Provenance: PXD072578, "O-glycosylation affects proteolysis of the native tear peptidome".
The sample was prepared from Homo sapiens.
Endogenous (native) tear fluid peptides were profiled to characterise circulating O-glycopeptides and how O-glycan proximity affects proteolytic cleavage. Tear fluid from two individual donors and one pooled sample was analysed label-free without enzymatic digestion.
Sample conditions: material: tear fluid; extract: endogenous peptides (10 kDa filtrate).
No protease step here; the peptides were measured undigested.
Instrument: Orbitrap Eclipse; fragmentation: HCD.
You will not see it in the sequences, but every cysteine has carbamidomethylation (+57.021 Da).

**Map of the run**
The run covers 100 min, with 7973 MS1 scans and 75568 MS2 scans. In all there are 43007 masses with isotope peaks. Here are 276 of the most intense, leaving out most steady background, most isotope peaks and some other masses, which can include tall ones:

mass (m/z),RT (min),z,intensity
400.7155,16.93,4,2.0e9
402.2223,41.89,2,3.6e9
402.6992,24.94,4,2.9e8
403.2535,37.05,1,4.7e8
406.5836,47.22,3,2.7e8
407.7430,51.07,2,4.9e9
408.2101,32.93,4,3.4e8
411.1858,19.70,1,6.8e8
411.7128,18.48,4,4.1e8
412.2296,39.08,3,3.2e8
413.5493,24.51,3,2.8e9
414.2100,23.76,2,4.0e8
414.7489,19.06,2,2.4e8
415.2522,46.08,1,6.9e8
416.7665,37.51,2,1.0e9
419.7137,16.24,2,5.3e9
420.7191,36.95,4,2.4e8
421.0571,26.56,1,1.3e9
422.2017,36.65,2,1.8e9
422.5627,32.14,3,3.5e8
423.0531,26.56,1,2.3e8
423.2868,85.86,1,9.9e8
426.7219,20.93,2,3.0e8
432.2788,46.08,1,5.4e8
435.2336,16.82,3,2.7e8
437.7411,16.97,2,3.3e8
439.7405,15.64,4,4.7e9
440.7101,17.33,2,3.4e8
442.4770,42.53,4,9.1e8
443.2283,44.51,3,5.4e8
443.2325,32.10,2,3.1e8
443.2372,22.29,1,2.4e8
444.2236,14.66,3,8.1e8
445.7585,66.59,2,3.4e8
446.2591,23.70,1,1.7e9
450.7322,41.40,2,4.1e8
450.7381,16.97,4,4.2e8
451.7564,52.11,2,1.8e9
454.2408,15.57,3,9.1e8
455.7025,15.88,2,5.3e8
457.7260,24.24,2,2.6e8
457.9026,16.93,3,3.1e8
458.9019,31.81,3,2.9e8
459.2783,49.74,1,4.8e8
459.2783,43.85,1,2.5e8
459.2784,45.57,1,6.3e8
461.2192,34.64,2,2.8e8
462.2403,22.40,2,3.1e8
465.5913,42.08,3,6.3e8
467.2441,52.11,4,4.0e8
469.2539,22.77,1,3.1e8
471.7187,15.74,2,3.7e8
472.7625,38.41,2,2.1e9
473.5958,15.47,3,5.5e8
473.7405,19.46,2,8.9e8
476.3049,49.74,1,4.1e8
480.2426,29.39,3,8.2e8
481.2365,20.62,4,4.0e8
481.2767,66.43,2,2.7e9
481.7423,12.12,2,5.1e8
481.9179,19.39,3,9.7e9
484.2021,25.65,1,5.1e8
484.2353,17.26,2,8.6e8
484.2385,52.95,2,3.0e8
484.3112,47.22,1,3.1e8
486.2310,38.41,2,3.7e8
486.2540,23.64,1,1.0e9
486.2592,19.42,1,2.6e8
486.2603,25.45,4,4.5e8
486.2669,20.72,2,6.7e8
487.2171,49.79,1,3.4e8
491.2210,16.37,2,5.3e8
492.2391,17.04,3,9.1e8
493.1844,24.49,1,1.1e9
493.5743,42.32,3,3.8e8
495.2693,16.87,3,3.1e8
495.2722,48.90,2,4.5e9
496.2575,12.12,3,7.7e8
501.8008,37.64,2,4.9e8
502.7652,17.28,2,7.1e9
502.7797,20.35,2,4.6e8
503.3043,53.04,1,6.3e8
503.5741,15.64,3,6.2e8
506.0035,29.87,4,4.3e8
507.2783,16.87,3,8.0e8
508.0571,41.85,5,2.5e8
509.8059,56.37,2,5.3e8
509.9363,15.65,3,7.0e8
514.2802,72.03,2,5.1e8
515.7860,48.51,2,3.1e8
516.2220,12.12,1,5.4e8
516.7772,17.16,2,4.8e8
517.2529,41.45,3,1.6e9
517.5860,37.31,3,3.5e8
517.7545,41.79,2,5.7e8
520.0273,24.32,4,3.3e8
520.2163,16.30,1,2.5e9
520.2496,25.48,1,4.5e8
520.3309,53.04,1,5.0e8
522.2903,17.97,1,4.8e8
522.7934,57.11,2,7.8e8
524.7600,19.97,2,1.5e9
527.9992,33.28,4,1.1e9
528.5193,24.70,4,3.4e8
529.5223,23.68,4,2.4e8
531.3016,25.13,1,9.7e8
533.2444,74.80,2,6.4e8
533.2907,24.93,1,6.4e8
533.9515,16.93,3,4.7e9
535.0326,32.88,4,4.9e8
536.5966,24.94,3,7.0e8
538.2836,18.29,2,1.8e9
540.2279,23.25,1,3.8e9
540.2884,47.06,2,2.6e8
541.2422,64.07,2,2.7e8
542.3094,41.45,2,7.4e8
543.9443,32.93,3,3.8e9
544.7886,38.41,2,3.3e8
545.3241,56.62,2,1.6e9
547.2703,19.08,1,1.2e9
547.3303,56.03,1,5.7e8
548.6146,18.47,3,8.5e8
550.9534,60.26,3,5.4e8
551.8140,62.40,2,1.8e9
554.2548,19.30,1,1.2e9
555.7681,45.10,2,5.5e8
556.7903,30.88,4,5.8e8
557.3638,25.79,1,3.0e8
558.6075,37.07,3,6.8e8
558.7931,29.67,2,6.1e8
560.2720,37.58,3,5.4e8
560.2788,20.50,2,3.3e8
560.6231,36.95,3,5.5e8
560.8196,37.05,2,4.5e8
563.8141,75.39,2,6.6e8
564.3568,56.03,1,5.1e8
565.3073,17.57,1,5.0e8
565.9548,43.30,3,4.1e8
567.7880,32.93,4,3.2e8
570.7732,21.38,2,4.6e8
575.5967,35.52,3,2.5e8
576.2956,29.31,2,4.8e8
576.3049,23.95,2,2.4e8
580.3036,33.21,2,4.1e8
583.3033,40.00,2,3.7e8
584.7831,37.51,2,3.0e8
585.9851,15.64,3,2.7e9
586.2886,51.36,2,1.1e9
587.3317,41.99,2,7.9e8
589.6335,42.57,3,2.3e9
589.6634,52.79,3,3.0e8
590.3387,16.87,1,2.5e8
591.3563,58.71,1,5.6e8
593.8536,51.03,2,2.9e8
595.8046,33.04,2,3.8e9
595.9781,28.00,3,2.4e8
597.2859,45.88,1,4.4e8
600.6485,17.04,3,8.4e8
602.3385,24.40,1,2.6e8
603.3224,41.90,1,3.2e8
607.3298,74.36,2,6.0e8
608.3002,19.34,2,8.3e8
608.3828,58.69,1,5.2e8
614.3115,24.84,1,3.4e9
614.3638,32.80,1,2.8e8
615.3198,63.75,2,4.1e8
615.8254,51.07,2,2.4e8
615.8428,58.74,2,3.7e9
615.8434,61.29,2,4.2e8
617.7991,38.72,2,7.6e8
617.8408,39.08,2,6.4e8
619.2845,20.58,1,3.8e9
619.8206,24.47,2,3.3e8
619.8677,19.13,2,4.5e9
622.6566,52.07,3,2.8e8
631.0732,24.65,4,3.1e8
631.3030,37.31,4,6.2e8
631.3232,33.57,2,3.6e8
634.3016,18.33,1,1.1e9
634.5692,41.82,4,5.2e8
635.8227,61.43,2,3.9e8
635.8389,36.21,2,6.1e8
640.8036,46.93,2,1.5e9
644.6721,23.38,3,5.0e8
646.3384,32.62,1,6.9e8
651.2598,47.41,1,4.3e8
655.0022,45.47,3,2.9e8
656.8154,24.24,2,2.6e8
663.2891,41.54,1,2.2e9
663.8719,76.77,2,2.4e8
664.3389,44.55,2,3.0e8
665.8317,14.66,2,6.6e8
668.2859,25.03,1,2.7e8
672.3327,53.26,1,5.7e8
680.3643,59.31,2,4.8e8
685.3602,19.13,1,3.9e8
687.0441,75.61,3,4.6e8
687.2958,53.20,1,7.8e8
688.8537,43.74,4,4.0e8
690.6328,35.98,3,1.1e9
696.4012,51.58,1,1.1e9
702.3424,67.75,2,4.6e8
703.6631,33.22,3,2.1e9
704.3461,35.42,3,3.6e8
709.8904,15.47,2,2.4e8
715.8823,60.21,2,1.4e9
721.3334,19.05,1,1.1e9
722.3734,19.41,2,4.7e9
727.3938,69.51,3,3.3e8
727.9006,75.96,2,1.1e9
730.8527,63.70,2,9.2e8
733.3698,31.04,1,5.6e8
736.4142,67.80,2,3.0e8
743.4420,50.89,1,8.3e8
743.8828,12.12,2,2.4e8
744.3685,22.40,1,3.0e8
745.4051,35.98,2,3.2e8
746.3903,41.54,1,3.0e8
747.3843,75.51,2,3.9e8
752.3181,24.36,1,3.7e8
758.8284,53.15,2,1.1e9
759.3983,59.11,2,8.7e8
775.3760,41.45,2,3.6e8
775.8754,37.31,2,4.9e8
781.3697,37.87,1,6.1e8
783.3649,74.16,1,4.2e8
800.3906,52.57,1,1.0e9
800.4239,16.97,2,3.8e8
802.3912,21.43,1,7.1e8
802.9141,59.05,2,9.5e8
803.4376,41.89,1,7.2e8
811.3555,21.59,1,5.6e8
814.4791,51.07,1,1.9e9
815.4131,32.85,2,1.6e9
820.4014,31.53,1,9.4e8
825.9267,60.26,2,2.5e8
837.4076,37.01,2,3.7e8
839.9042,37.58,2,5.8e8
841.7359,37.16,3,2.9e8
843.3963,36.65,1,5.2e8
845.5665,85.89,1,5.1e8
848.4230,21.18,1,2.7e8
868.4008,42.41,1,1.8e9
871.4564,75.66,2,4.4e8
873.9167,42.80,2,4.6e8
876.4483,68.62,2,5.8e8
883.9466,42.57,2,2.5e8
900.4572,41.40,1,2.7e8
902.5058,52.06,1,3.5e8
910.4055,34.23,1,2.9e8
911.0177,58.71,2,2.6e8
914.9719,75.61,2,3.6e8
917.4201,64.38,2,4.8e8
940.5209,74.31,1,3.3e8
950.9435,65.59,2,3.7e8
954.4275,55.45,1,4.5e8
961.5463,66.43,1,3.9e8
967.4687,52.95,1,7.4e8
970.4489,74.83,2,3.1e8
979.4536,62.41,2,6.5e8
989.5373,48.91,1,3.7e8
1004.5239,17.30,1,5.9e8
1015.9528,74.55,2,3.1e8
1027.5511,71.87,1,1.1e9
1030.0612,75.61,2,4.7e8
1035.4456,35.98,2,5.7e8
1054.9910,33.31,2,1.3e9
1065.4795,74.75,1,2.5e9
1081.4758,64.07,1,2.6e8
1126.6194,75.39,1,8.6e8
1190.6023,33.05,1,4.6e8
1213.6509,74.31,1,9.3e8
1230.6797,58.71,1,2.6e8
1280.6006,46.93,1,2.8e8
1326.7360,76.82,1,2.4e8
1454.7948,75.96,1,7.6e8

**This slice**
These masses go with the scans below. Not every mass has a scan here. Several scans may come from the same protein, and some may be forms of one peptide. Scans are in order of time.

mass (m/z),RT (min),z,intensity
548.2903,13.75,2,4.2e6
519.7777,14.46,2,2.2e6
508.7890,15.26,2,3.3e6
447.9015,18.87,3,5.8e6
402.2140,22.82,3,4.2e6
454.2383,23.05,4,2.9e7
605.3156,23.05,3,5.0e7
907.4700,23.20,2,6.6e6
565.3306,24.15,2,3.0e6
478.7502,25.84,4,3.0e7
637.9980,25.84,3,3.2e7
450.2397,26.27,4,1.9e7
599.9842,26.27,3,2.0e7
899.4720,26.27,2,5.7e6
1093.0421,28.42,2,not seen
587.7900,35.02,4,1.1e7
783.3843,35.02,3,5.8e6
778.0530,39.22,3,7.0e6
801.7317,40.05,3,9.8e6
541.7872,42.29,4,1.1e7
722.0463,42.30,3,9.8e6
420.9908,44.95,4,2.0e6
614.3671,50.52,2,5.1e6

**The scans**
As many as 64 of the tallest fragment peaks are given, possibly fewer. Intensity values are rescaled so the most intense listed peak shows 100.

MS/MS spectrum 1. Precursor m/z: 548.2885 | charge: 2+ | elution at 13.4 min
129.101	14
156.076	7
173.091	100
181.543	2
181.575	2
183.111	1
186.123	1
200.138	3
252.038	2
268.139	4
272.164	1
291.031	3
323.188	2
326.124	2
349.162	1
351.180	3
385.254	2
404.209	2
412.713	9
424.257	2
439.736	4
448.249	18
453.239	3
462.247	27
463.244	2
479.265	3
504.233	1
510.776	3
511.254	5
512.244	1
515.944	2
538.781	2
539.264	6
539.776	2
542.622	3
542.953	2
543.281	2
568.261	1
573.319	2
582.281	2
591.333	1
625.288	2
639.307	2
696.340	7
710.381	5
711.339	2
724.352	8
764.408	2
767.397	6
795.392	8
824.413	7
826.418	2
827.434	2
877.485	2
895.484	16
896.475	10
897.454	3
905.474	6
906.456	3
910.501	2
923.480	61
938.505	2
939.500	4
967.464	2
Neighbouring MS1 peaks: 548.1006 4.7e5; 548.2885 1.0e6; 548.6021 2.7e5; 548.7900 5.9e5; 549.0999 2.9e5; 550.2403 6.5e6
ID: KAGKGMHGGVPG
Estimated confidence: confident, 99%
Other contenders: -
What each peak is: y2 +PG = 173.091; y3 +V = 272.164; y11 = 967.464; b2 +KA = 200.138; b4 +GK = 385.254; b6 +GM = 573.319; b7 +H = 710.381; b8 +G = 767.397; b9 +G = 824.413; b9 2+ = 412.713; b10 +V = 923.480; b10 2+ = 462.247; b11 2+ +P = 510.776; b2-NH3 = 183.111; b10-H2O = 905.474; b10-NH3 = 906.456; b10-H2O 2+ = 453.239; prec-NH3 2+ = 539.776; internal-GK = 186.123; internal-HGGV = 351.180

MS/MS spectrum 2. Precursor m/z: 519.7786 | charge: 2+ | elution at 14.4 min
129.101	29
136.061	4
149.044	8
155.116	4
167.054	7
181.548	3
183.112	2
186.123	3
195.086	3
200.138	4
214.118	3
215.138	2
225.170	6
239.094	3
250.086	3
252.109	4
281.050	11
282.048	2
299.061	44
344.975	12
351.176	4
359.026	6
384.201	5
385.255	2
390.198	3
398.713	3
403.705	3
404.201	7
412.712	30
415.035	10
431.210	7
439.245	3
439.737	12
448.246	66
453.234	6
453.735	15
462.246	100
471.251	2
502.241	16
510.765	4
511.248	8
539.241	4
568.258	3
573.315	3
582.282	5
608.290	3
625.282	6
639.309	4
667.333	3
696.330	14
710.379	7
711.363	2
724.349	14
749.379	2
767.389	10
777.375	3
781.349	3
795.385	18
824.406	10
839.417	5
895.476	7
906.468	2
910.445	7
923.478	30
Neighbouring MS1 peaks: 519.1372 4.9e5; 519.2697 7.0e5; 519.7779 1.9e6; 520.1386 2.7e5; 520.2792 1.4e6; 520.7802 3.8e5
Relative to scan 1, the neutral mass is about 57.02 Da lighter. Shared peaks include scan 1's b4, b6, b7, b8, b9, b9 2+, b10 and b10 2+. Shifted by that mass: scan 1's y3 to 215.138 (y2 here), y11 to 910.445 (y10 here).
ID: KAGKGMHGGVP
Estimated confidence: confident, 99%
Other contenders: -
What each peak is: y2 +VP = 215.138; y9 = 839.417; y10 +A = 910.445; b2 +KA = 200.138; b4 +GK = 385.255; b6 +GM = 573.315; b7 +H = 710.379; b8 +G = 767.389; b8 2+ = 384.201; b9 +G = 824.406; b9 2+ = 412.712; b10 +V = 923.478; b10 2+ = 462.246; b2-NH3 = 183.112; b8-H2O = 749.379; b9-H2O 2+ = 403.705; b9-NH3 2+ = 404.201; b10-NH3 = 906.468; b10-H2O 2+ = 453.234; b10-NH3 2+ = 453.735; prec-H2O 2+ = 510.765; internal-GK = 186.123; internal-HG = 195.086; internal-GGV = 214.118; internal-HGG = 252.109; internal-HGGV = 351.176

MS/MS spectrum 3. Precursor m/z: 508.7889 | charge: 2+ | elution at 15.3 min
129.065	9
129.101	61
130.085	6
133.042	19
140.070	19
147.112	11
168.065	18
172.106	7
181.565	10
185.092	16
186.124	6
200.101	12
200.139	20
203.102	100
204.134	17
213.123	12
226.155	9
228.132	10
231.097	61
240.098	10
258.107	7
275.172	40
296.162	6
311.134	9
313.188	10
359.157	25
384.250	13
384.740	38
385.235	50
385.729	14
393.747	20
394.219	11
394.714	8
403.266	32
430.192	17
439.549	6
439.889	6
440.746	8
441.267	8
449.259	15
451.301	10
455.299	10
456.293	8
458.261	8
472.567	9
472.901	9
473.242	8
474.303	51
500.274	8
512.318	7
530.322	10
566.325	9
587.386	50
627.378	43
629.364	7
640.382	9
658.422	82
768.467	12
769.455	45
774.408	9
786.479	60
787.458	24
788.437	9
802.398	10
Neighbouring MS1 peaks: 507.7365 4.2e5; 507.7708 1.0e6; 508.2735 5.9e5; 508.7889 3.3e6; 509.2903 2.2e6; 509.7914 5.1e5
ID: TEQALAKAGK
Estimated confidence: confident, 99%
Other contenders: -
What each peak is: y1 +K = 147.112; y2 +G = 204.134; y3 +A = 275.172; y4 +K = 403.266; y5 +A = 474.303; y6 +L = 587.386; y7 +A = 658.422; y8 +Q = 786.479; y8 2+ = 393.747; y9 2+ +E = 458.261; b2 +TE = 231.097; b3 +Q = 359.157; b4 +A = 430.192; y1-H2O = 129.101; y1-NH3 = 130.085; y2-H2O = 186.124; y8-NH3 = 769.455; y8-NH3 2+ = 385.235; y9-H2O 2+ = 449.259; a2 = 203.102; prec-NH3 2+ = 500.274; internal-AG = 129.065; internal-QA-CO = 172.106; internal-QA = 200.101; internal-AK = 200.139; internal-EQ-H2O = 240.098; internal-EQ = 258.107; internal-QAL = 313.188

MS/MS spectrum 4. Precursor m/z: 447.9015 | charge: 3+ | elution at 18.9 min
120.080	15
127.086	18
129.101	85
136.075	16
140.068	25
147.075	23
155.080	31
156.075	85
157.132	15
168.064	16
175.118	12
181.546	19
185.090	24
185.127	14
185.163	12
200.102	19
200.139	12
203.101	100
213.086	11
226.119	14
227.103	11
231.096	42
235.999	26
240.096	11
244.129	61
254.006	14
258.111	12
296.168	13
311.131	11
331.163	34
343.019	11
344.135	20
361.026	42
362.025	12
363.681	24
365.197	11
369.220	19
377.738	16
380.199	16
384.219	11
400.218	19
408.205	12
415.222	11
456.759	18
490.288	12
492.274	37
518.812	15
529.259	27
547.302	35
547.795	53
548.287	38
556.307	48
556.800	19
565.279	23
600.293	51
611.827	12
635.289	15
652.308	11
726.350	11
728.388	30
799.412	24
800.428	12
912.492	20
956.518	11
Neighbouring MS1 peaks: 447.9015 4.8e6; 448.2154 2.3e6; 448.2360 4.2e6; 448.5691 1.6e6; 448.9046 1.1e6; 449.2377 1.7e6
Compared with scan 3, this peptide measures about 325.12 Da heavier. Recurring here: scan 3's b2. Moved by the same mass: scan 3's y2 to 529.259 (y5 here), y3 to 600.293 (y6 here), y4 to 728.388 (y7 here), y5 to 799.412 (y8 here), y6 to 912.492 (y9 here).
ID: TEQALAKAGKGMH
Estimated confidence: confident, 99%
Other contenders: -
What each peak is: y1 +H = 156.075; y3 +GM = 344.135; y5 +GK = 529.259; y6 +A = 600.293; y7 +K = 728.388; y8 +A = 799.412; y8 2+ = 400.218; y9 +L = 912.492; y9 2+ = 456.759; y10 2+ +A = 492.274; y11 2+ +Q = 556.307; b2 +TE = 231.096; y11-NH3 2+ = 547.795; y12-H2O 2+ = 611.827; b2-H2O = 213.086; a2 = 203.101; a3 = 331.163; internal-AL-CO = 157.132; internal-AL = 185.127; internal-QA = 200.102; internal-AK = 200.139

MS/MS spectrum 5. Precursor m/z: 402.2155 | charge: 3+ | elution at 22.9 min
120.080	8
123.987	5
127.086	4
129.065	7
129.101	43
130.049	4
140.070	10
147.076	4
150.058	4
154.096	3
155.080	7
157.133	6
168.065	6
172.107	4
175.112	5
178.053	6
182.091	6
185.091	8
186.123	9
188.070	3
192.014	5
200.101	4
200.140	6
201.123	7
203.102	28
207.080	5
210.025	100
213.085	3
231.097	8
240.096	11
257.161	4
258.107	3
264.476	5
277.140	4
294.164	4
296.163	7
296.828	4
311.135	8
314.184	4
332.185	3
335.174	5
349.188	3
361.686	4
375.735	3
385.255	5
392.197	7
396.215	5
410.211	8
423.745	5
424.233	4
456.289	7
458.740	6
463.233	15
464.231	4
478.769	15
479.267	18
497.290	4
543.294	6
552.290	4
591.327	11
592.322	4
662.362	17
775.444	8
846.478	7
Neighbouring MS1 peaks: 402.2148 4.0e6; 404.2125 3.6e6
Compared with scan 4, this peptide measures about 137.06 Da lighter. Shared peaks include scan 4's b2. Moved by the same mass: that scan's y3 to 207.080 (y2 here), y5 to 392.197 (y4 here), y6 to 463.233 (y5 here), y7 to 591.327 (y6 here), y8 to 662.362 (y7 here).
ID: TEQALAKAGKGM
Estimated confidence: confident, 99%
Other contenders: -
What each peak is: y1 +M = 150.058; y2 +G = 207.080; y3 +K = 335.174; y4 +G = 392.197; y5 +A = 463.233; y6 +K = 591.327; y6 2+ = 296.163; y7 +A = 662.362; y8 +L = 775.444; y9 +A = 846.478; y9 2+ = 423.745; y11 2+ +EQ = 552.290; b2 +TE = 231.097; y10-NH3 2+ = 479.267; y11-H2O 2+ = 543.294; b2-H2O = 213.085; a2 = 203.102; prec-H2O 3+ = 396.215; internal-KAG = 257.161; internal-AGKG = 314.184; internal-KAGK = 385.255

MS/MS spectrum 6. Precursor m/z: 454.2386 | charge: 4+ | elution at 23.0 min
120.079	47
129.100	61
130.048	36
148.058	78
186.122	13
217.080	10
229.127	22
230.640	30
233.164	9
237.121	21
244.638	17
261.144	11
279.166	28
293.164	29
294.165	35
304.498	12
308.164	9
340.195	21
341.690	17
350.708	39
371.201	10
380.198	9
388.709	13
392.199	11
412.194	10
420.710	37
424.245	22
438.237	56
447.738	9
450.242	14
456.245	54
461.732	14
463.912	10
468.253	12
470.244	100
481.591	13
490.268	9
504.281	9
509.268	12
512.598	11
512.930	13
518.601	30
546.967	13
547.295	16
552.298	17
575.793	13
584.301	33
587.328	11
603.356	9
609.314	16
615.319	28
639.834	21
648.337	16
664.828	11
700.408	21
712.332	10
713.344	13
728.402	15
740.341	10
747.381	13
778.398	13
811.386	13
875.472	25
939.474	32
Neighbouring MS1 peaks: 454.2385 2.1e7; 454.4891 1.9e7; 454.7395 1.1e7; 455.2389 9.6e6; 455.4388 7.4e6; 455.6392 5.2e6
ID: KAGKGM[+15.9949]HGGVPGGKQFIE
Estimated confidence: probable, 90%
Other contenders: -
What each peak is: y1 +E = 148.058; y2 +I = 261.144; y7 = 778.398; y8 +P = 875.472; y8 2+ = 438.237; b8 2+ = 392.199; b9 2+ +G = 420.710; b10 +V = 939.474; b10 2+ = 470.244; b13 2+ +PGG = 575.793; b14 2+ +K = 639.834; b16 3+ +QF = 518.601; y1-H2O = 130.048; b3-H2O 2+ = 120.079; b9-NH3 2+ = 412.194; b10-NH3 2+ = 461.732; internal-PGGK = 340.195; internal-GGKQ = 371.201; internal-PGGKQ = 468.253; internal-PGGKQF = 615.319

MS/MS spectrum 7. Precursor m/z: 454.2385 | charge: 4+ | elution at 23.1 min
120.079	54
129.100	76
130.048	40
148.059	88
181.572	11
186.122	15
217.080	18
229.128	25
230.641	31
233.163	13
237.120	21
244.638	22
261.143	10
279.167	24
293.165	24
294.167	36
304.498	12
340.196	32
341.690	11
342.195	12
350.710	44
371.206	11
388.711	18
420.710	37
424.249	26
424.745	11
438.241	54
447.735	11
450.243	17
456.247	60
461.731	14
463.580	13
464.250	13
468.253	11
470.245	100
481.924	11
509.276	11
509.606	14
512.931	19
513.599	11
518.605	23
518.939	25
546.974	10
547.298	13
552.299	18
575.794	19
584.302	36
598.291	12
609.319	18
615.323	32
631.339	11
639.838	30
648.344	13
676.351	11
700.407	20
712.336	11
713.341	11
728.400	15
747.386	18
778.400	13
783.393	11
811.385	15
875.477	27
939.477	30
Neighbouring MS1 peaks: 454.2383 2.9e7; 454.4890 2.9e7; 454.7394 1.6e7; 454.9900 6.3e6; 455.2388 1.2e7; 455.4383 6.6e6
Same precursor as scan 6 and at about the same time. Recurring here: scan 6's b13 2+, b14 2+, b16 3+, y1, y2, y7, y8 and y8 2+.
ID: KAGKGM[+15.9949]HGGVPGGKQFIE
Estimated confidence: probable, 90%
Other contenders: -
What each peak is: y1 +E = 148.059; y2 +I = 261.143; y7 = 778.400; y8 +P = 875.477; y8 2+ = 438.241; b8 = 783.393; b9 2+ +G = 420.710; b10 +V = 939.477; b10 2+ = 470.245; b13 2+ +PGG = 575.794; b14 2+ +K = 639.838; b16 3+ +QF = 518.605; y1-H2O = 130.048; b3-H2O 2+ = 120.079; b10-NH3 2+ = 461.731; b14-NH3 2+ = 631.339; internal-PGGK = 340.196; internal-GGKQ = 371.206; internal-PGGKQ = 468.253; internal-PGGKQF = 615.323; b16 3+ iso1 = 518.939

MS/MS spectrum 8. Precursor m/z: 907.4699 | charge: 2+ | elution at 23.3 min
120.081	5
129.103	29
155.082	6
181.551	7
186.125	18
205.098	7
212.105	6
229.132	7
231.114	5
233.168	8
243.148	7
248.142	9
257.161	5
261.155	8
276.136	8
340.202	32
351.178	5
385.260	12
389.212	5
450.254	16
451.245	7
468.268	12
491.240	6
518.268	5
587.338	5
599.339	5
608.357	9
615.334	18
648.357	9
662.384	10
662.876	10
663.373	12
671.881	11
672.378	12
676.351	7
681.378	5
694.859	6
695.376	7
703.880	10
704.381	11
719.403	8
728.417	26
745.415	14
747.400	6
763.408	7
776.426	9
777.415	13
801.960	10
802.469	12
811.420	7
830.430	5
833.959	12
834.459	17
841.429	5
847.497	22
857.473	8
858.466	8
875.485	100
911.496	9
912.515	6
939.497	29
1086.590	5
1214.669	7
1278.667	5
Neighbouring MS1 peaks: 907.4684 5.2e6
ID: KAGKGM[+15.9949]HGGVPGGKQFIE
Estimated confidence: probable, 90%
Other contenders: -
What each peak is: b3 +KAG = 257.161; b4 +K = 385.260; b10 = 939.497; b15 2+ = 703.880; b16 2+ +F = 777.415; b17 2+ +I = 833.959; y4-H2O = 518.268; y8-H2O = 857.473; b7-CH4SO = 662.384; b8-CH4SO = 719.403; b9-CH4SO = 776.426; b13-CH4SO = 1086.590; a10 = 911.496; prec-CH4SO 2+ = 875.485; F immonium = 120.081; b15 2+ iso1 = 704.381; b17 2+ iso1 = 834.459

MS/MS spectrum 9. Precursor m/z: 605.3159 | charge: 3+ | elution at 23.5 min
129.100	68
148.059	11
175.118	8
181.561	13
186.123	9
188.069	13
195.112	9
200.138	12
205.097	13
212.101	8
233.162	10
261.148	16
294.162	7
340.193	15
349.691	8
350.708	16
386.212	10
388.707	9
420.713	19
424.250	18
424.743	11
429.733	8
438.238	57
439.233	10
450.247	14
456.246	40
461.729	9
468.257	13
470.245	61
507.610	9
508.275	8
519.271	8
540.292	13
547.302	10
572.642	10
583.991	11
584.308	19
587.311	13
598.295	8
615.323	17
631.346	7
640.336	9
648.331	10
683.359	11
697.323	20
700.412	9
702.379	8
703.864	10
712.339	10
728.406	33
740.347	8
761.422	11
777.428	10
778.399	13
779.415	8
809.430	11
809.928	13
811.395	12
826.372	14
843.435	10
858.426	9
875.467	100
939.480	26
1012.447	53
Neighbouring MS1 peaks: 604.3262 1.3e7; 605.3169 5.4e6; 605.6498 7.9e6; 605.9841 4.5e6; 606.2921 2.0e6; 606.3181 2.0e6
The same neutral mass as scan 6, at another charge and at about the same time. Recurring here: scan 6's b9 2+, b10, b10 2+, y1, y2, y7, y8 and y8 2+.
ID: KAGKGM[+15.9949]HGGVPGGKQFIE
Estimated confidence: probable, 90%
Other contenders: -
What each peak is: y1 +E = 148.059; y2 +I = 261.148; y7 = 778.399; y8 +P = 875.467; y8 2+ = 438.238; y17 2+ = 843.435; b2 +KA = 200.138; b9 2+ = 420.713; b10 +V = 939.480; b10 2+ = 470.245; b15 2+ = 703.864; y8-NH3 = 858.426; b10-NH3 2+ = 461.729; internal-PGG = 212.101; internal-PGGKQ = 468.257; internal-PGGKQF = 615.323

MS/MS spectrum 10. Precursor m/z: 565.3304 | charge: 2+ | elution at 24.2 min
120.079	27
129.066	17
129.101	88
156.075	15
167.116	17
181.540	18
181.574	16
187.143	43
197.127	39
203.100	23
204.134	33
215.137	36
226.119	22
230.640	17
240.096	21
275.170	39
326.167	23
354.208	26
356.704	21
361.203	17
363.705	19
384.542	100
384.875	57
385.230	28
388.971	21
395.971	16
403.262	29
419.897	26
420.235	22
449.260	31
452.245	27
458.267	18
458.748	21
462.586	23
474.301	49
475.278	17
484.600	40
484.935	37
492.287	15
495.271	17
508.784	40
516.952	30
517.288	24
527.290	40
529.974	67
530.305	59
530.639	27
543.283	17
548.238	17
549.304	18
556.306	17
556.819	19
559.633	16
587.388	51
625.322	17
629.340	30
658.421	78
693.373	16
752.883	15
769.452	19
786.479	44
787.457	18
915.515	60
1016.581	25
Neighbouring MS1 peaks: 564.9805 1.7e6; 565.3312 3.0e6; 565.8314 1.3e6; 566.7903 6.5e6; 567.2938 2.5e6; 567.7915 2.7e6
Against scan 3, this peptide measures about 113.08 Da heavier. Recurring here: that scan's y2, y3, y4, y5, y6, y7, y8 and y9 2+. Shifted by that mass: that scan's b4 to 543.283 (b5 here).
ID: LTEQALAKAGK
Estimated confidence: confident, 99%
Other contenders: -
What each peak is: y2 +GK = 204.134; y3 +A = 275.170; y4 +K = 403.262; y5 +A = 474.301; y6 +L = 587.388; y7 +A = 658.421; y8 +Q = 786.479; y9 +E = 915.515; y9 2+ = 458.267; y10 +T = 1016.581; y10 2+ = 508.784; b2 +LT = 215.137; b5 +EQA = 543.283; b10 2+ = 492.287; y1-H2O = 129.101; y8-NH3 = 769.452; y8-NH3 2+ = 385.230; y9-H2O 2+ = 449.260; b2-H2O = 197.127; b3-H2O = 326.167; a2 = 187.143; prec-NH3 2+ = 556.819

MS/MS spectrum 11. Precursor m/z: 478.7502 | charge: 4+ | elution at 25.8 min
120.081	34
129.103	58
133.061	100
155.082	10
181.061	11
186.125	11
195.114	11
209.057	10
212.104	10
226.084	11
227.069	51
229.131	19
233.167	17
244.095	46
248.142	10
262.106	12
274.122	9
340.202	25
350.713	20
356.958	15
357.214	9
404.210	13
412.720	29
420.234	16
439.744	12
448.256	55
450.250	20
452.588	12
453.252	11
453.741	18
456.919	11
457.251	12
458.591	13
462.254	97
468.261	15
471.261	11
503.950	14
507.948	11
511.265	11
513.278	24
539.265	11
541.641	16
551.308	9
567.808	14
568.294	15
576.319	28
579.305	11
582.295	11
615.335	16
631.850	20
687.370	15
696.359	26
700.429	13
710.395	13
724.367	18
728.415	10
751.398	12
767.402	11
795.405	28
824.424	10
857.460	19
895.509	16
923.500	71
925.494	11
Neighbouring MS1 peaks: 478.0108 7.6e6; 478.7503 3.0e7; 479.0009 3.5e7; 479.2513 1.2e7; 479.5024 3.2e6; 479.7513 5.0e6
Relative to scan 1, this peptide measures about 816.41 Da heavier. Shared peaks include that scan's b7, b8, b9, b9 2+, b10 and b10 2+.
ID: KAGKGMHGGVPGGKQFIEN
Estimated confidence: probable, 90%
Other contenders: -
What each peak is: y1 +N = 133.061; y2 +E = 262.106; b7 = 710.395; b8 +G = 767.402; b9 +G = 824.424; b9 2+ = 412.720; b10 +V = 923.500; b10 2+ = 462.254; b13 2+ +PGG = 567.808; b14 2+ +K = 631.850; b16 3+ +QF = 513.278; y2-H2O = 244.095; b3-H2O 2+ = 120.081; b9-NH3 2+ = 404.210; b10-H2O 2+ = 453.252; b10-NH3 2+ = 453.741; b15-NH3 2+ = 687.370; a10 = 895.509; internal-PGG = 212.104; internal-PGGK = 340.202; internal-PGGKQ = 468.261; internal-PGGKQF = 615.335

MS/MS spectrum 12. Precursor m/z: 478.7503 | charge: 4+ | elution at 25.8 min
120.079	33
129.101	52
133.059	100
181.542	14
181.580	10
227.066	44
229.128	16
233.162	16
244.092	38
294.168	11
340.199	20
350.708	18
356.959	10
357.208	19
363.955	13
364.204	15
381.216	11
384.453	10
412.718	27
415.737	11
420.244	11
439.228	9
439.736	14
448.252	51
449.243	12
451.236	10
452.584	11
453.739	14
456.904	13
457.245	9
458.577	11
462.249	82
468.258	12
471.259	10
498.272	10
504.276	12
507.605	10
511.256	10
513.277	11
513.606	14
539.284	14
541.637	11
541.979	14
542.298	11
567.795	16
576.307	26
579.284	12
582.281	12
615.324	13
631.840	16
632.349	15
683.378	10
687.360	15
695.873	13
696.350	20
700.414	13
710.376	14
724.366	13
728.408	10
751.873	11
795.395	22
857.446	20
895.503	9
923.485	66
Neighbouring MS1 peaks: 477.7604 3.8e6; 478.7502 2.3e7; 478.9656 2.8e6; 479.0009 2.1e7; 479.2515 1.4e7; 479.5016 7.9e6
The same precursor as scan 11 and at about the same time. Shared peaks include that scan's b9 2+, b10, b10 2+, b13 2+, b14 2+, b16 3+ and y1.
ID: KAGKGMHGGVPGGKQFIEN
Estimated confidence: confident, 99%
Other contenders: -
What each peak is: y1 +N = 133.059; b7 = 710.376; b9 2+ +GG = 412.718; b10 +V = 923.485; b10 2+ = 462.249; b12 2+ +PG = 539.284; b13 2+ +G = 567.795; b14 2+ +K = 631.840; b15 2+ +Q = 695.873; b16 3+ +F = 513.277; y2-H2O = 244.092; b3-H2O 2+ = 120.079; b10-NH3 2+ = 453.739; b15-NH3 2+ = 687.360; internal-PGGK = 340.199; internal-PGGKQ = 468.258; internal-PGGKQF = 615.324

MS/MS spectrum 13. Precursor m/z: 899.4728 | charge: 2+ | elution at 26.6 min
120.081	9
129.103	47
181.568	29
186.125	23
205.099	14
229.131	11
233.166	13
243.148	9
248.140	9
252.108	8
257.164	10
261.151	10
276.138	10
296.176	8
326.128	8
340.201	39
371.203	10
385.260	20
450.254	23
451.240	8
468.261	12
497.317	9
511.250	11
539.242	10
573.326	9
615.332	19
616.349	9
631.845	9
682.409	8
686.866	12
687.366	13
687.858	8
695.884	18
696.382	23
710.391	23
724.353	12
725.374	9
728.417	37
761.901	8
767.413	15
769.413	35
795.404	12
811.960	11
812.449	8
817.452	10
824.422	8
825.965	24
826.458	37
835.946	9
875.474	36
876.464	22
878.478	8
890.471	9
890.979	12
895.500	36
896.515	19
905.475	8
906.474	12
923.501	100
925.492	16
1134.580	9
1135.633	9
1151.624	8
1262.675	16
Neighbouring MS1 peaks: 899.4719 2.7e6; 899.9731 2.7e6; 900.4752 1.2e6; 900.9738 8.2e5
Compared with scan 7, this peptide measures about 15.99 Da lighter. Recurring here: that scan's y8. Moved by the same mass, divided by the ion's charge: scan 7's b8 to 767.413, b10 to 923.501, b14 2+ to 631.845.
ID: KAGKGMHGGVPGGKQFIE
Estimated confidence: confident, 99%
Other contenders: -
What each peak is: y2 +IE = 261.151; y8 = 875.474; b3 +KAG = 257.164; b4 +K = 385.260; b6 +GM = 573.326; b7 +H = 710.391; b8 +G = 767.413; b9 +G = 824.422; b10 +V = 923.501; b13 +PGG = 1134.580; b14 +K = 1262.675; b14 2+ = 631.845; b15 2+ +Q = 695.884; b16 2+ +F = 769.413; b17 2+ +I = 825.965; b10-H2O = 905.475; b10-NH3 = 906.474; b15-H2O 2+ = 686.866; b15-NH3 2+ = 687.366; b17-NH3 2+ = 817.452; a10 = 895.500; prec-H2O 2+ = 890.471; prec-NH3 2+ = 890.979; internal-GKG = 243.148; internal-PGGK = 340.201; internal-PGGKQ = 468.261; internal-PGGKQF = 615.332; F immonium = 120.081; b15 2+ iso1 = 696.382

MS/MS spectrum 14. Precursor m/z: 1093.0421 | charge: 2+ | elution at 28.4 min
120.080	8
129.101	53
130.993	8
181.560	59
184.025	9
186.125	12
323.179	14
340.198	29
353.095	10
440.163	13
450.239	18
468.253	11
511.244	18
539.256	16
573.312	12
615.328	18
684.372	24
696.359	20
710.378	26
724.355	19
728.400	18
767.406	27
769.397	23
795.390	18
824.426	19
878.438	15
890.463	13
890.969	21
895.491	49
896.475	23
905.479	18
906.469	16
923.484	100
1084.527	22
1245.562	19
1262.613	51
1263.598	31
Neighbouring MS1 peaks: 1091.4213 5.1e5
Against scan 11, this peptide measures about 273.10 Da heavier. Shared peaks include that scan's b8, b9 and b10.
ID: KAGKGMHGGVPGGKQFIENGSE
Estimated confidence: probable, 90%
Other contenders: -
What each peak is: y12 = 1262.613; b6 = 573.312; b7 +H = 710.378; b8 +G = 767.406; b9 +G = 824.426; b10 +V = 923.484; b16 2+ = 769.397; b18 2+ +IE = 890.463; y12-NH3 = 1245.562; b10-H2O = 905.479; b10-NH3 = 906.469; a10 = 895.491; prec-NH3 2+ = 1084.527; internal-GK = 186.125; internal-PGGK = 340.198; internal-PGGKQ = 468.253; internal-PGGKQF = 615.328; F immonium = 120.080; b18 2+ iso1 = 890.969

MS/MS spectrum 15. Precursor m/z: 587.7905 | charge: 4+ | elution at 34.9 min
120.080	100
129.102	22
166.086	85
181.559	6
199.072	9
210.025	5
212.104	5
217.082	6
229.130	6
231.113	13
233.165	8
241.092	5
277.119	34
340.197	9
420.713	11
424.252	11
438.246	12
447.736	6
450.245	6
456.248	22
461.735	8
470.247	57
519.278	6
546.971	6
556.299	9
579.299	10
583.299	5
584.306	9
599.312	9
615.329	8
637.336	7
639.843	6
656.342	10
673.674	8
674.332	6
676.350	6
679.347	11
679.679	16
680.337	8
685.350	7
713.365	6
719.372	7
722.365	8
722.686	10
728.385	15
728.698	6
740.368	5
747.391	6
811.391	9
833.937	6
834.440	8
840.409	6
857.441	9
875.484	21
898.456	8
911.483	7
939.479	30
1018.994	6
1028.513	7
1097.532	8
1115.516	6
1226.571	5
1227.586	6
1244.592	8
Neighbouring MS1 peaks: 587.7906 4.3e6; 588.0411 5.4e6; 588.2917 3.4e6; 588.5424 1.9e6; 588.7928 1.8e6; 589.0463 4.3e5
Against scan 9, this peptide measures about 534.21 Da heavier. The peaks in common include scan 9's b9 2+, b10 and b10 2+.
ID: KAGKGM[+15.9949]HGGVPGGKQFIENGSEF
Estimated confidence: probable, 90%
Other contenders: -
What each peak is: y1 +F = 166.086; b9 = 840.409; b9 2+ = 420.713; b10 +V = 939.479; b10 2+ = 470.247; b14 2+ = 639.843; b17 2+ +QFI = 833.937; b17 3+ = 556.299; b18 2+ +E = 898.456; b18 3+ = 599.312; b19 3+ +N = 637.336; b20 3+ +G = 656.342; b21 3+ +S = 685.350; y2-H2O = 277.119; b3-H2O 2+ = 120.080; b10-CH4SO = 875.484; b10-NH3 2+ = 461.735; b21-NH3 2+ = 1018.994; a10 = 911.483; prec-H2O 4+ = 583.299; internal-SE-H2O = 199.072; internal-PGG = 212.104; internal-SE = 217.082; internal-PGGK = 340.197; b17 2+ iso1 = 834.440

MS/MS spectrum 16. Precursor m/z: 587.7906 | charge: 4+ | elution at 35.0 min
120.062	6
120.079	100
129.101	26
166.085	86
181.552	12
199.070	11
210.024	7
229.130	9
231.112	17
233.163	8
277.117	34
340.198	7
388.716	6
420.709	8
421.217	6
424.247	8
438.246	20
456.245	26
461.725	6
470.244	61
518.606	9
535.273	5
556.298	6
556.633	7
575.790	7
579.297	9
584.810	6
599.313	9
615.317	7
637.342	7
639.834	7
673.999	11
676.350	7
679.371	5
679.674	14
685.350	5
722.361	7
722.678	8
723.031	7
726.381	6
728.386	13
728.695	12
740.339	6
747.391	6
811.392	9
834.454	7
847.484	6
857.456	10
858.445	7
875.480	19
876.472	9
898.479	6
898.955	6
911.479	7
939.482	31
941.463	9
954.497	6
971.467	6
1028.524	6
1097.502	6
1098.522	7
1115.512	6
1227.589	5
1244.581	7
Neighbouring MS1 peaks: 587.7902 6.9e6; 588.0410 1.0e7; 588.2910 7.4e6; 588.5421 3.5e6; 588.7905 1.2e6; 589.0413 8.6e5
The same precursor as scan 15 and at about the same time. Recurring here: scan 15's b9 2+, b10, b10 2+, b14 2+, b17 3+, b18 3+, b21 3+ and y1.
ID: KAGKGM[+15.9949]HGGVPGGKQFIENGSEF
Estimated confidence: probable, 90%
Other contenders: -
What each peak is: y1 +F = 166.085; b7 = 726.381; b9 2+ +GG = 420.709; b10 +V = 939.482; b10 2+ = 470.244; b13 2+ +PGG = 575.790; b14 2+ +K = 639.834; b16 3+ +QF = 518.606; b17 3+ +I = 556.298; b18 2+ +E = 898.479; b18 3+ = 599.313; b21 3+ +NGS = 685.350; y2-H2O = 277.117; b3-H2O 2+ = 120.079; b10-CH4SO = 875.480; b10-NH3 2+ = 461.725; internal-PGGK = 340.198; b17 3+ iso1 = 556.633

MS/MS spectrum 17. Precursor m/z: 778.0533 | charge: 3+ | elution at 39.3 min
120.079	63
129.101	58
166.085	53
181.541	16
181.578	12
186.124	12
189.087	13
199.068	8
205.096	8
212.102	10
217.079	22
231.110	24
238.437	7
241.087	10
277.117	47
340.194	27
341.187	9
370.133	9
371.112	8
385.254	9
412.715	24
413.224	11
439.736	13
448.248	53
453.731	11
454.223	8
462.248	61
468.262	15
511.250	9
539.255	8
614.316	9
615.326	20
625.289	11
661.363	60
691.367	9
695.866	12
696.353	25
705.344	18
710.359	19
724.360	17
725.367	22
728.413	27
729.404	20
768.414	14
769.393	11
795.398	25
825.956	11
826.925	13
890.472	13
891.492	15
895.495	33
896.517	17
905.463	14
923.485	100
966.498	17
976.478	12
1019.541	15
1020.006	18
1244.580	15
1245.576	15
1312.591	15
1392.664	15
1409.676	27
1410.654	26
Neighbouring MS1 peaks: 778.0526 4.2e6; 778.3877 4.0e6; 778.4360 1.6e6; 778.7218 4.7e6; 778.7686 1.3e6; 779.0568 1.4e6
Compared with scan 15, this peptide measures about 15.99 Da lighter. The peaks in common include that scan's y1. Shifted by that mass, divided by the ion's charge: scan 15's b9 2+ to 412.715, b10 to 923.485, b10 2+ to 462.248, b17 2+ to 825.956, b18 2+ to 890.472.
ID: KAGKGMHGGVPGGKQFIENGSEF
Estimated confidence: probable, 90%
Other contenders: -
What each peak is: y1 +F = 166.085; y12 = 1312.591; y13 +P = 1409.676; y13 2+ = 705.344; b4 = 385.254; b9 2+ = 412.715; b10 +V = 923.485; b10 2+ = 462.248; b15 2+ = 695.866; b16 2+ +F = 769.393; b17 2+ +I = 825.956; b18 2+ +E = 890.472; y2-H2O = 277.117; y13-NH3 = 1392.664; b3-H2O 2+ = 120.079; b10-H2O = 905.463; b10-NH3 2+ = 453.731; a10 = 895.495; internal-PGG = 212.102; internal-PGGK = 340.194; internal-KGMH = 454.223; internal-PGGKQF = 615.326

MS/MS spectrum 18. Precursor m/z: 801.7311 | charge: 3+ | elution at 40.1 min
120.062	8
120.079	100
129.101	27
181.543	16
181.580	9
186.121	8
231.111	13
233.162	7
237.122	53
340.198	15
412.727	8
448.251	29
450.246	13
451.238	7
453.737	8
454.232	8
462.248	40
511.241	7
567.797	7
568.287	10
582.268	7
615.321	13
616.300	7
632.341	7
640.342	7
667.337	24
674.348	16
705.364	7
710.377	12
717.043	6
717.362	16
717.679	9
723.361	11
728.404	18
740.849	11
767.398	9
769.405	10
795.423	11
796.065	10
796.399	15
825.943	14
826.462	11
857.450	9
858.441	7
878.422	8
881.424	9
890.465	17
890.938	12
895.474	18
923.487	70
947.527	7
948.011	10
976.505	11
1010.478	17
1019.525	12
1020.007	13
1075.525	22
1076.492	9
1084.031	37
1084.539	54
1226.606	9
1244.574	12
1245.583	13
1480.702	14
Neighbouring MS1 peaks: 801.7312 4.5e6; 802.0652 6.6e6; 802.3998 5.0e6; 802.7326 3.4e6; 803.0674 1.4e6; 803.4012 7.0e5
Against scan 17, this peptide measures about 71.03 Da heavier. The peaks in common include that scan's b10, b10 2+, b16 2+, b17 2+ and b18 2+. Moved by the same mass, divided by the ion's charge: that scan's y1 to 237.122 (y2 here), y13 to 1480.702 (y14 here), y13 2+ to 740.849 (y14 2+ here).
ID: KAGKGMHGGVPGGKQFIENGSEFA
Estimated confidence: probable, 90%
Other contenders: -
What each peak is: y2 +FA = 237.122; y14 = 1480.702; y14 2+ = 740.849; b7 = 710.377; b8 +G = 767.398; b10 +GV = 923.487; b10 2+ = 462.248; b13 2+ +PGG = 567.797; b16 2+ +KQF = 769.405; b17 2+ +I = 825.943; b18 2+ +E = 890.465; b21 2+ +NGS = 1019.525; b22 2+ +E = 1084.031; b3-H2O 2+ = 120.079; b10-NH3 2+ = 453.737; b22-NH3 2+ = 1075.525; prec-NH3 3+ = 796.065; internal-PGGK = 340.198; internal-PGGKQF = 615.321; prec-NH3 3+ iso1 = 796.399; b22 2+ iso1 = 1084.539

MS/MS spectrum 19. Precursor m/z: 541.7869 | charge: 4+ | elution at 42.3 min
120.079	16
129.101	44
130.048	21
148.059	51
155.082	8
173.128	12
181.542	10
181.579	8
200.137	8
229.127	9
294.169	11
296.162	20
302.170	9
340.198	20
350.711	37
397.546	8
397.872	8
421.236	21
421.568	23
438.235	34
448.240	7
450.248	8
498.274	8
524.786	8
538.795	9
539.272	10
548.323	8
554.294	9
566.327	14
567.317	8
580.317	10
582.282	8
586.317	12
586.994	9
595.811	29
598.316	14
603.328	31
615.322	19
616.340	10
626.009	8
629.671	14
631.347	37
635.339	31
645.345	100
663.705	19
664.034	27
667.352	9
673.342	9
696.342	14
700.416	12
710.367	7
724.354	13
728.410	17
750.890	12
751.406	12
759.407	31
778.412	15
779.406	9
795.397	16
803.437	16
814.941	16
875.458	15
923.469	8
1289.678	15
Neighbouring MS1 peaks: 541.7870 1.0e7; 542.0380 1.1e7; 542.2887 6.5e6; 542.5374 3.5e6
Relative to scan 13, the neutral mass is about 366.19 Da heavier. Recurring here: that scan's y8. Shifted by that mass, divided by the ion's charge: scan 13's b10 to 1289.678 (b14 here), b14 2+ to 814.941 (b18 2+ here).
ID: [-17.0265]-QALAKAGKGMHGGVPGGKQFIE
Estimated confidence: confident, 99%
Other contenders: -
What each peak is: y1 +E = 148.059; y7 = 778.412; y8 +P = 875.458; y8 2+ = 438.235; b3 +[-17.0265]-QAL = 296.162; b6 +AKA = 566.327; b11 2+ = 538.795; b13 2+ +GG = 595.811; b13 3+ = 397.546; b14 +V = 1289.678; b14 2+ = 645.345; b17 2+ +PGG = 750.890; b18 2+ +K = 814.941; b19 3+ +Q = 586.317; b20 3+ +F = 635.339; y1-H2O = 130.048; b6-H2O = 548.323; a2 = 155.082; internal-PGGK = 340.198; F immonium = 120.079

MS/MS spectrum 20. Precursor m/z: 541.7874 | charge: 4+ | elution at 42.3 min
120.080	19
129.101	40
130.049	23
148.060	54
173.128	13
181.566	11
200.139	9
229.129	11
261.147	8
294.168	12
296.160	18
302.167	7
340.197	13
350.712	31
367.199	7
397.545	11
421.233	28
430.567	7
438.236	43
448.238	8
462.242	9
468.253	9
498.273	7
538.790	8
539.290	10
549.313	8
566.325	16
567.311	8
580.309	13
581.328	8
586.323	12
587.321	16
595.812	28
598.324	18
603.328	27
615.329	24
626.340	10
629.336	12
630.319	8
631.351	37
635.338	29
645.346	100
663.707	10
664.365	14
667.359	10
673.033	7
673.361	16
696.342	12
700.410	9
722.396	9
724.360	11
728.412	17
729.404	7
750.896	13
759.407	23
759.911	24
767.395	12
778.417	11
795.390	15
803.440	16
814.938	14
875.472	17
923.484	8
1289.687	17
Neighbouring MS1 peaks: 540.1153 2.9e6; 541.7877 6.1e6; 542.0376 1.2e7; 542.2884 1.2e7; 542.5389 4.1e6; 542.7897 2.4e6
Same precursor as scan 19 and at about the same time. The peaks in common include that scan's b17 2+, b18 2+, b19 3+, b20 3+, y1, y7, y8 and y8 2+.
ID: [-17.0265]-QALAKAGKGMHGGVPGGKQFIE
Estimated confidence: confident, 99%
Other contenders: -
What each peak is: y1 +E = 148.060; y2 +I = 261.147; y5 +KQF = 664.365; y7 +GG = 778.417; y8 +P = 875.472; y8 2+ = 438.236; b3 +[-17.0265]-QAL = 296.160; b4 +A = 367.199; b6 +KA = 566.325; b11 2+ = 538.790; b12 2+ +G = 567.311; b13 2+ +G = 595.812; b13 3+ = 397.545; b14 +V = 1289.687; b14 2+ = 645.346; b14 3+ = 430.567; b16 2+ +PG = 722.396; b17 2+ +G = 750.896; b18 2+ +K = 814.938; b19 3+ +Q = 586.323; b20 3+ +F = 635.338; b21 3+ +I = 673.033; y1-H2O = 130.049; b6-NH3 = 549.313; internal-AK = 200.139; internal-PGGK = 340.197; internal-PGGKQF = 615.329; F immonium = 120.080; b11 2+ iso1 = 539.290; b21 3+ iso1 = 673.361

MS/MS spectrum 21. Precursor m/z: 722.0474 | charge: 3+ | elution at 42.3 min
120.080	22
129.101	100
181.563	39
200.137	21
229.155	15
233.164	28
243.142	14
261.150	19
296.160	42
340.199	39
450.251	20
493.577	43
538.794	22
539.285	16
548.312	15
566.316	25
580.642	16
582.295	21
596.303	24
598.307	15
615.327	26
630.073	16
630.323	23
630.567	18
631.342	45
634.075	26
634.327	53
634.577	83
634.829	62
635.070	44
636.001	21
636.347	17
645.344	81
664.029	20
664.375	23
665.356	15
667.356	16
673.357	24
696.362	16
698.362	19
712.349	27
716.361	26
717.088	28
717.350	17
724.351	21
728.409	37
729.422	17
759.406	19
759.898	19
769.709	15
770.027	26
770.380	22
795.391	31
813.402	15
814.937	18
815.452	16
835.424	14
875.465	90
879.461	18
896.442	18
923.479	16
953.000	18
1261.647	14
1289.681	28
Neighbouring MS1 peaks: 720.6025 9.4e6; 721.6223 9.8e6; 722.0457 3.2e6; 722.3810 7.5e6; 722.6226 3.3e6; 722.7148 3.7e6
The same neutral mass as scan 20, in a different charge state and at about the same time. Recurring here: that scan's b3, b11 2+, b14, b14 2+, b18 2+, y5 and y8.
ID: [-17.0265]-QALAKAGKGMHGGVPGGKQFIE
Estimated confidence: probable, 90%
Other contenders: -
What each peak is: y5 = 664.375; y8 +PGG = 875.465; y17 2+ = 835.424; b3 +[-17.0265]-QAL = 296.160; b11 2+ = 538.794; b14 +GGV = 1289.681; b14 2+ = 645.344; b18 2+ = 814.937; b6-H2O = 548.312; b14-H2O 2+ = 636.347; internal-PGGK = 340.199; internal-PGGKQF = 615.327; F immonium = 120.080

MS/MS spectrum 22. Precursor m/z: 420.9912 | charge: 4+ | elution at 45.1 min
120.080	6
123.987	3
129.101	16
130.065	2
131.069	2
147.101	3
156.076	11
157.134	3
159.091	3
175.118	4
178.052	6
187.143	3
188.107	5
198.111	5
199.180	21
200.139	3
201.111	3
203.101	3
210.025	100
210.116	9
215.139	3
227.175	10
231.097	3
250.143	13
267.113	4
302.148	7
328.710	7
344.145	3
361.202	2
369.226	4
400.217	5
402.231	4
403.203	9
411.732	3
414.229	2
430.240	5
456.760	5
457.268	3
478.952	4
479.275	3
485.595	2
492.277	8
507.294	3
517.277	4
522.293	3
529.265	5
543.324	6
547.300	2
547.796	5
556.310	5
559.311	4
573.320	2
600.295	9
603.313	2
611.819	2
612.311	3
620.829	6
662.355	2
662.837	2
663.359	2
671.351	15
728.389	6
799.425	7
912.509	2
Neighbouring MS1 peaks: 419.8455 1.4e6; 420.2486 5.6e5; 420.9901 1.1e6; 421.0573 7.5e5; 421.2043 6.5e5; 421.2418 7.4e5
Relative to scan 4, the neutral mass is about 339.25 Da heavier. The peaks in common include that scan's y6, y7, y8, y8 2+, y9, y9 2+, y10 2+ and y11 2+.
ID: ILLTEQALAKAGKGMH
Estimated confidence: confident, 99%
Other contenders: -
What each peak is: y1 +H = 156.076; y3 +GM = 344.145; y6 +AGK = 600.295; y7 +K = 728.389; y8 +A = 799.425; y8 2+ = 400.217; y9 +L = 912.509; y9 2+ = 456.760; y10 2+ +A = 492.277; y11 2+ +Q = 556.310; y12 2+ +E = 620.829; y13 2+ +T = 671.351; y14 3+ +L = 485.595; b2 +IL = 227.175; y11-NH3 2+ = 547.796; y12-H2O 2+ = 611.819; y12-NH3 2+ = 612.311; y13-H2O 2+ = 662.355; y13-NH3 2+ = 662.837; a2 = 199.180; internal-LLTE = 457.268

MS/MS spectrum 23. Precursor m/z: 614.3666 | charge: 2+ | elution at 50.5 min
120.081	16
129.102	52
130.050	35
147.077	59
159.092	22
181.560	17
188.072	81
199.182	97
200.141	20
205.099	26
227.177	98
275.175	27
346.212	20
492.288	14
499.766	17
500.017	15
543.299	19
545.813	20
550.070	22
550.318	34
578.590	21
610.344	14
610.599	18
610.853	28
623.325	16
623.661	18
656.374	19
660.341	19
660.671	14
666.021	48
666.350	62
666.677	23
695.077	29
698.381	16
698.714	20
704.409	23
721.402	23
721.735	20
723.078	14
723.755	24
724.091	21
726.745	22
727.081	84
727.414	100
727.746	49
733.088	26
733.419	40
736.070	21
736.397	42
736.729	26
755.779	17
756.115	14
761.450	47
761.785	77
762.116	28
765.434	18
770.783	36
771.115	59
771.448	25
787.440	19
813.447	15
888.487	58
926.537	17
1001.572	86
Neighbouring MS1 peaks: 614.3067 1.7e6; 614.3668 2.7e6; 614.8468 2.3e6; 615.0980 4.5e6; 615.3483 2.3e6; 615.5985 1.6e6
Compared with scan 22, this peptide measures about 453.22 Da lighter. Recurring here: scan 22's b2. Moved by the same mass: that scan's y6 to 147.077 (y2 here), y7 to 275.175 (y3 here), y8 to 346.212 (y4 here).
ID: ILLTEQALAKAG
Estimated confidence: confident, 99%
Other contenders: -
What each peak is: y2 +AG = 147.077; y3 +K = 275.175; y4 +A = 346.212; y8 = 787.440; y9 +T = 888.487; y10 +L = 1001.572; b2 +IL = 227.177; y10-H2O 2+ = 492.288; a2 = 199.182

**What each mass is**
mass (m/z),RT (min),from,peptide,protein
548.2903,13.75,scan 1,KAGKGMHGGVPG,LACRT
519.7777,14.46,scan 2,KAGKGMHGGVP,LACRT
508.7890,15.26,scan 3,TEQALAKAGK,LACRT
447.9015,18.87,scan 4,TEQALAKAGKGMH,LACRT
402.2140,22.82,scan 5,TEQALAKAGKGM,LACRT
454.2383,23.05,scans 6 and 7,KAGKGM[+15.9949]HGGVPGGKQFIE,LACRT
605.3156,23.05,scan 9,KAGKGM[+15.9949]HGGVPGGKQFIE,LACRT
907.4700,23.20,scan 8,KAGKGM[+15.9949]HGGVPGGKQFIE,LACRT
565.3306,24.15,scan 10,LTEQALAKAGK,LACRT
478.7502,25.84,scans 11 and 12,KAGKGMHGGVPGGKQFIEN,LACRT
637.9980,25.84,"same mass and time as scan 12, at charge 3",KAGKGMHGGVPGGKQFIEN,LACRT
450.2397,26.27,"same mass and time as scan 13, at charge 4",KAGKGMHGGVPGGKQFIE,LACRT
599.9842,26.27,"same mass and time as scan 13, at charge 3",KAGKGMHGGVPGGKQFIE,LACRT
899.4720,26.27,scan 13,KAGKGMHGGVPGGKQFIE,LACRT
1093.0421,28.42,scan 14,KAGKGMHGGVPGGKQFIENGSE,LACRT
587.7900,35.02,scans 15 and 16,KAGKGM[+15.9949]HGGVPGGKQFIENGSEF,LACRT
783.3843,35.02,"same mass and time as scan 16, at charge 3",KAGKGM[+15.9949]HGGVPGGKQFIENGSEF,LACRT
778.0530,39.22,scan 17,KAGKGMHGGVPGGKQFIENGSEF,LACRT
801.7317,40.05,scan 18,KAGKGMHGGVPGGKQFIENGSEFA,LACRT
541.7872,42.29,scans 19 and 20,[-17.0265]-QALAKAGKGMHGGVPGGKQFIE,LACRT
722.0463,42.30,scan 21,[-17.0265]-QALAKAGKGMHGGVPGGKQFIE,LACRT
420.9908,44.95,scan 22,ILLTEQALAKAGKGMH,LACRT
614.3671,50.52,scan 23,ILLTEQALAKAG,LACRT

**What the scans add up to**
- Scans 1, 2, 3, 4, 5, 6, 7, 8, 9, 10, 11, 12, 13, 14, 15, 16, 17, 18, 19, 20, 21, 22 and 23: 14 peptides of Extracellular glycoprotein lacritin (LACRT, Q9GZZ8). These scans cover residues 92-124 of its 138 residues.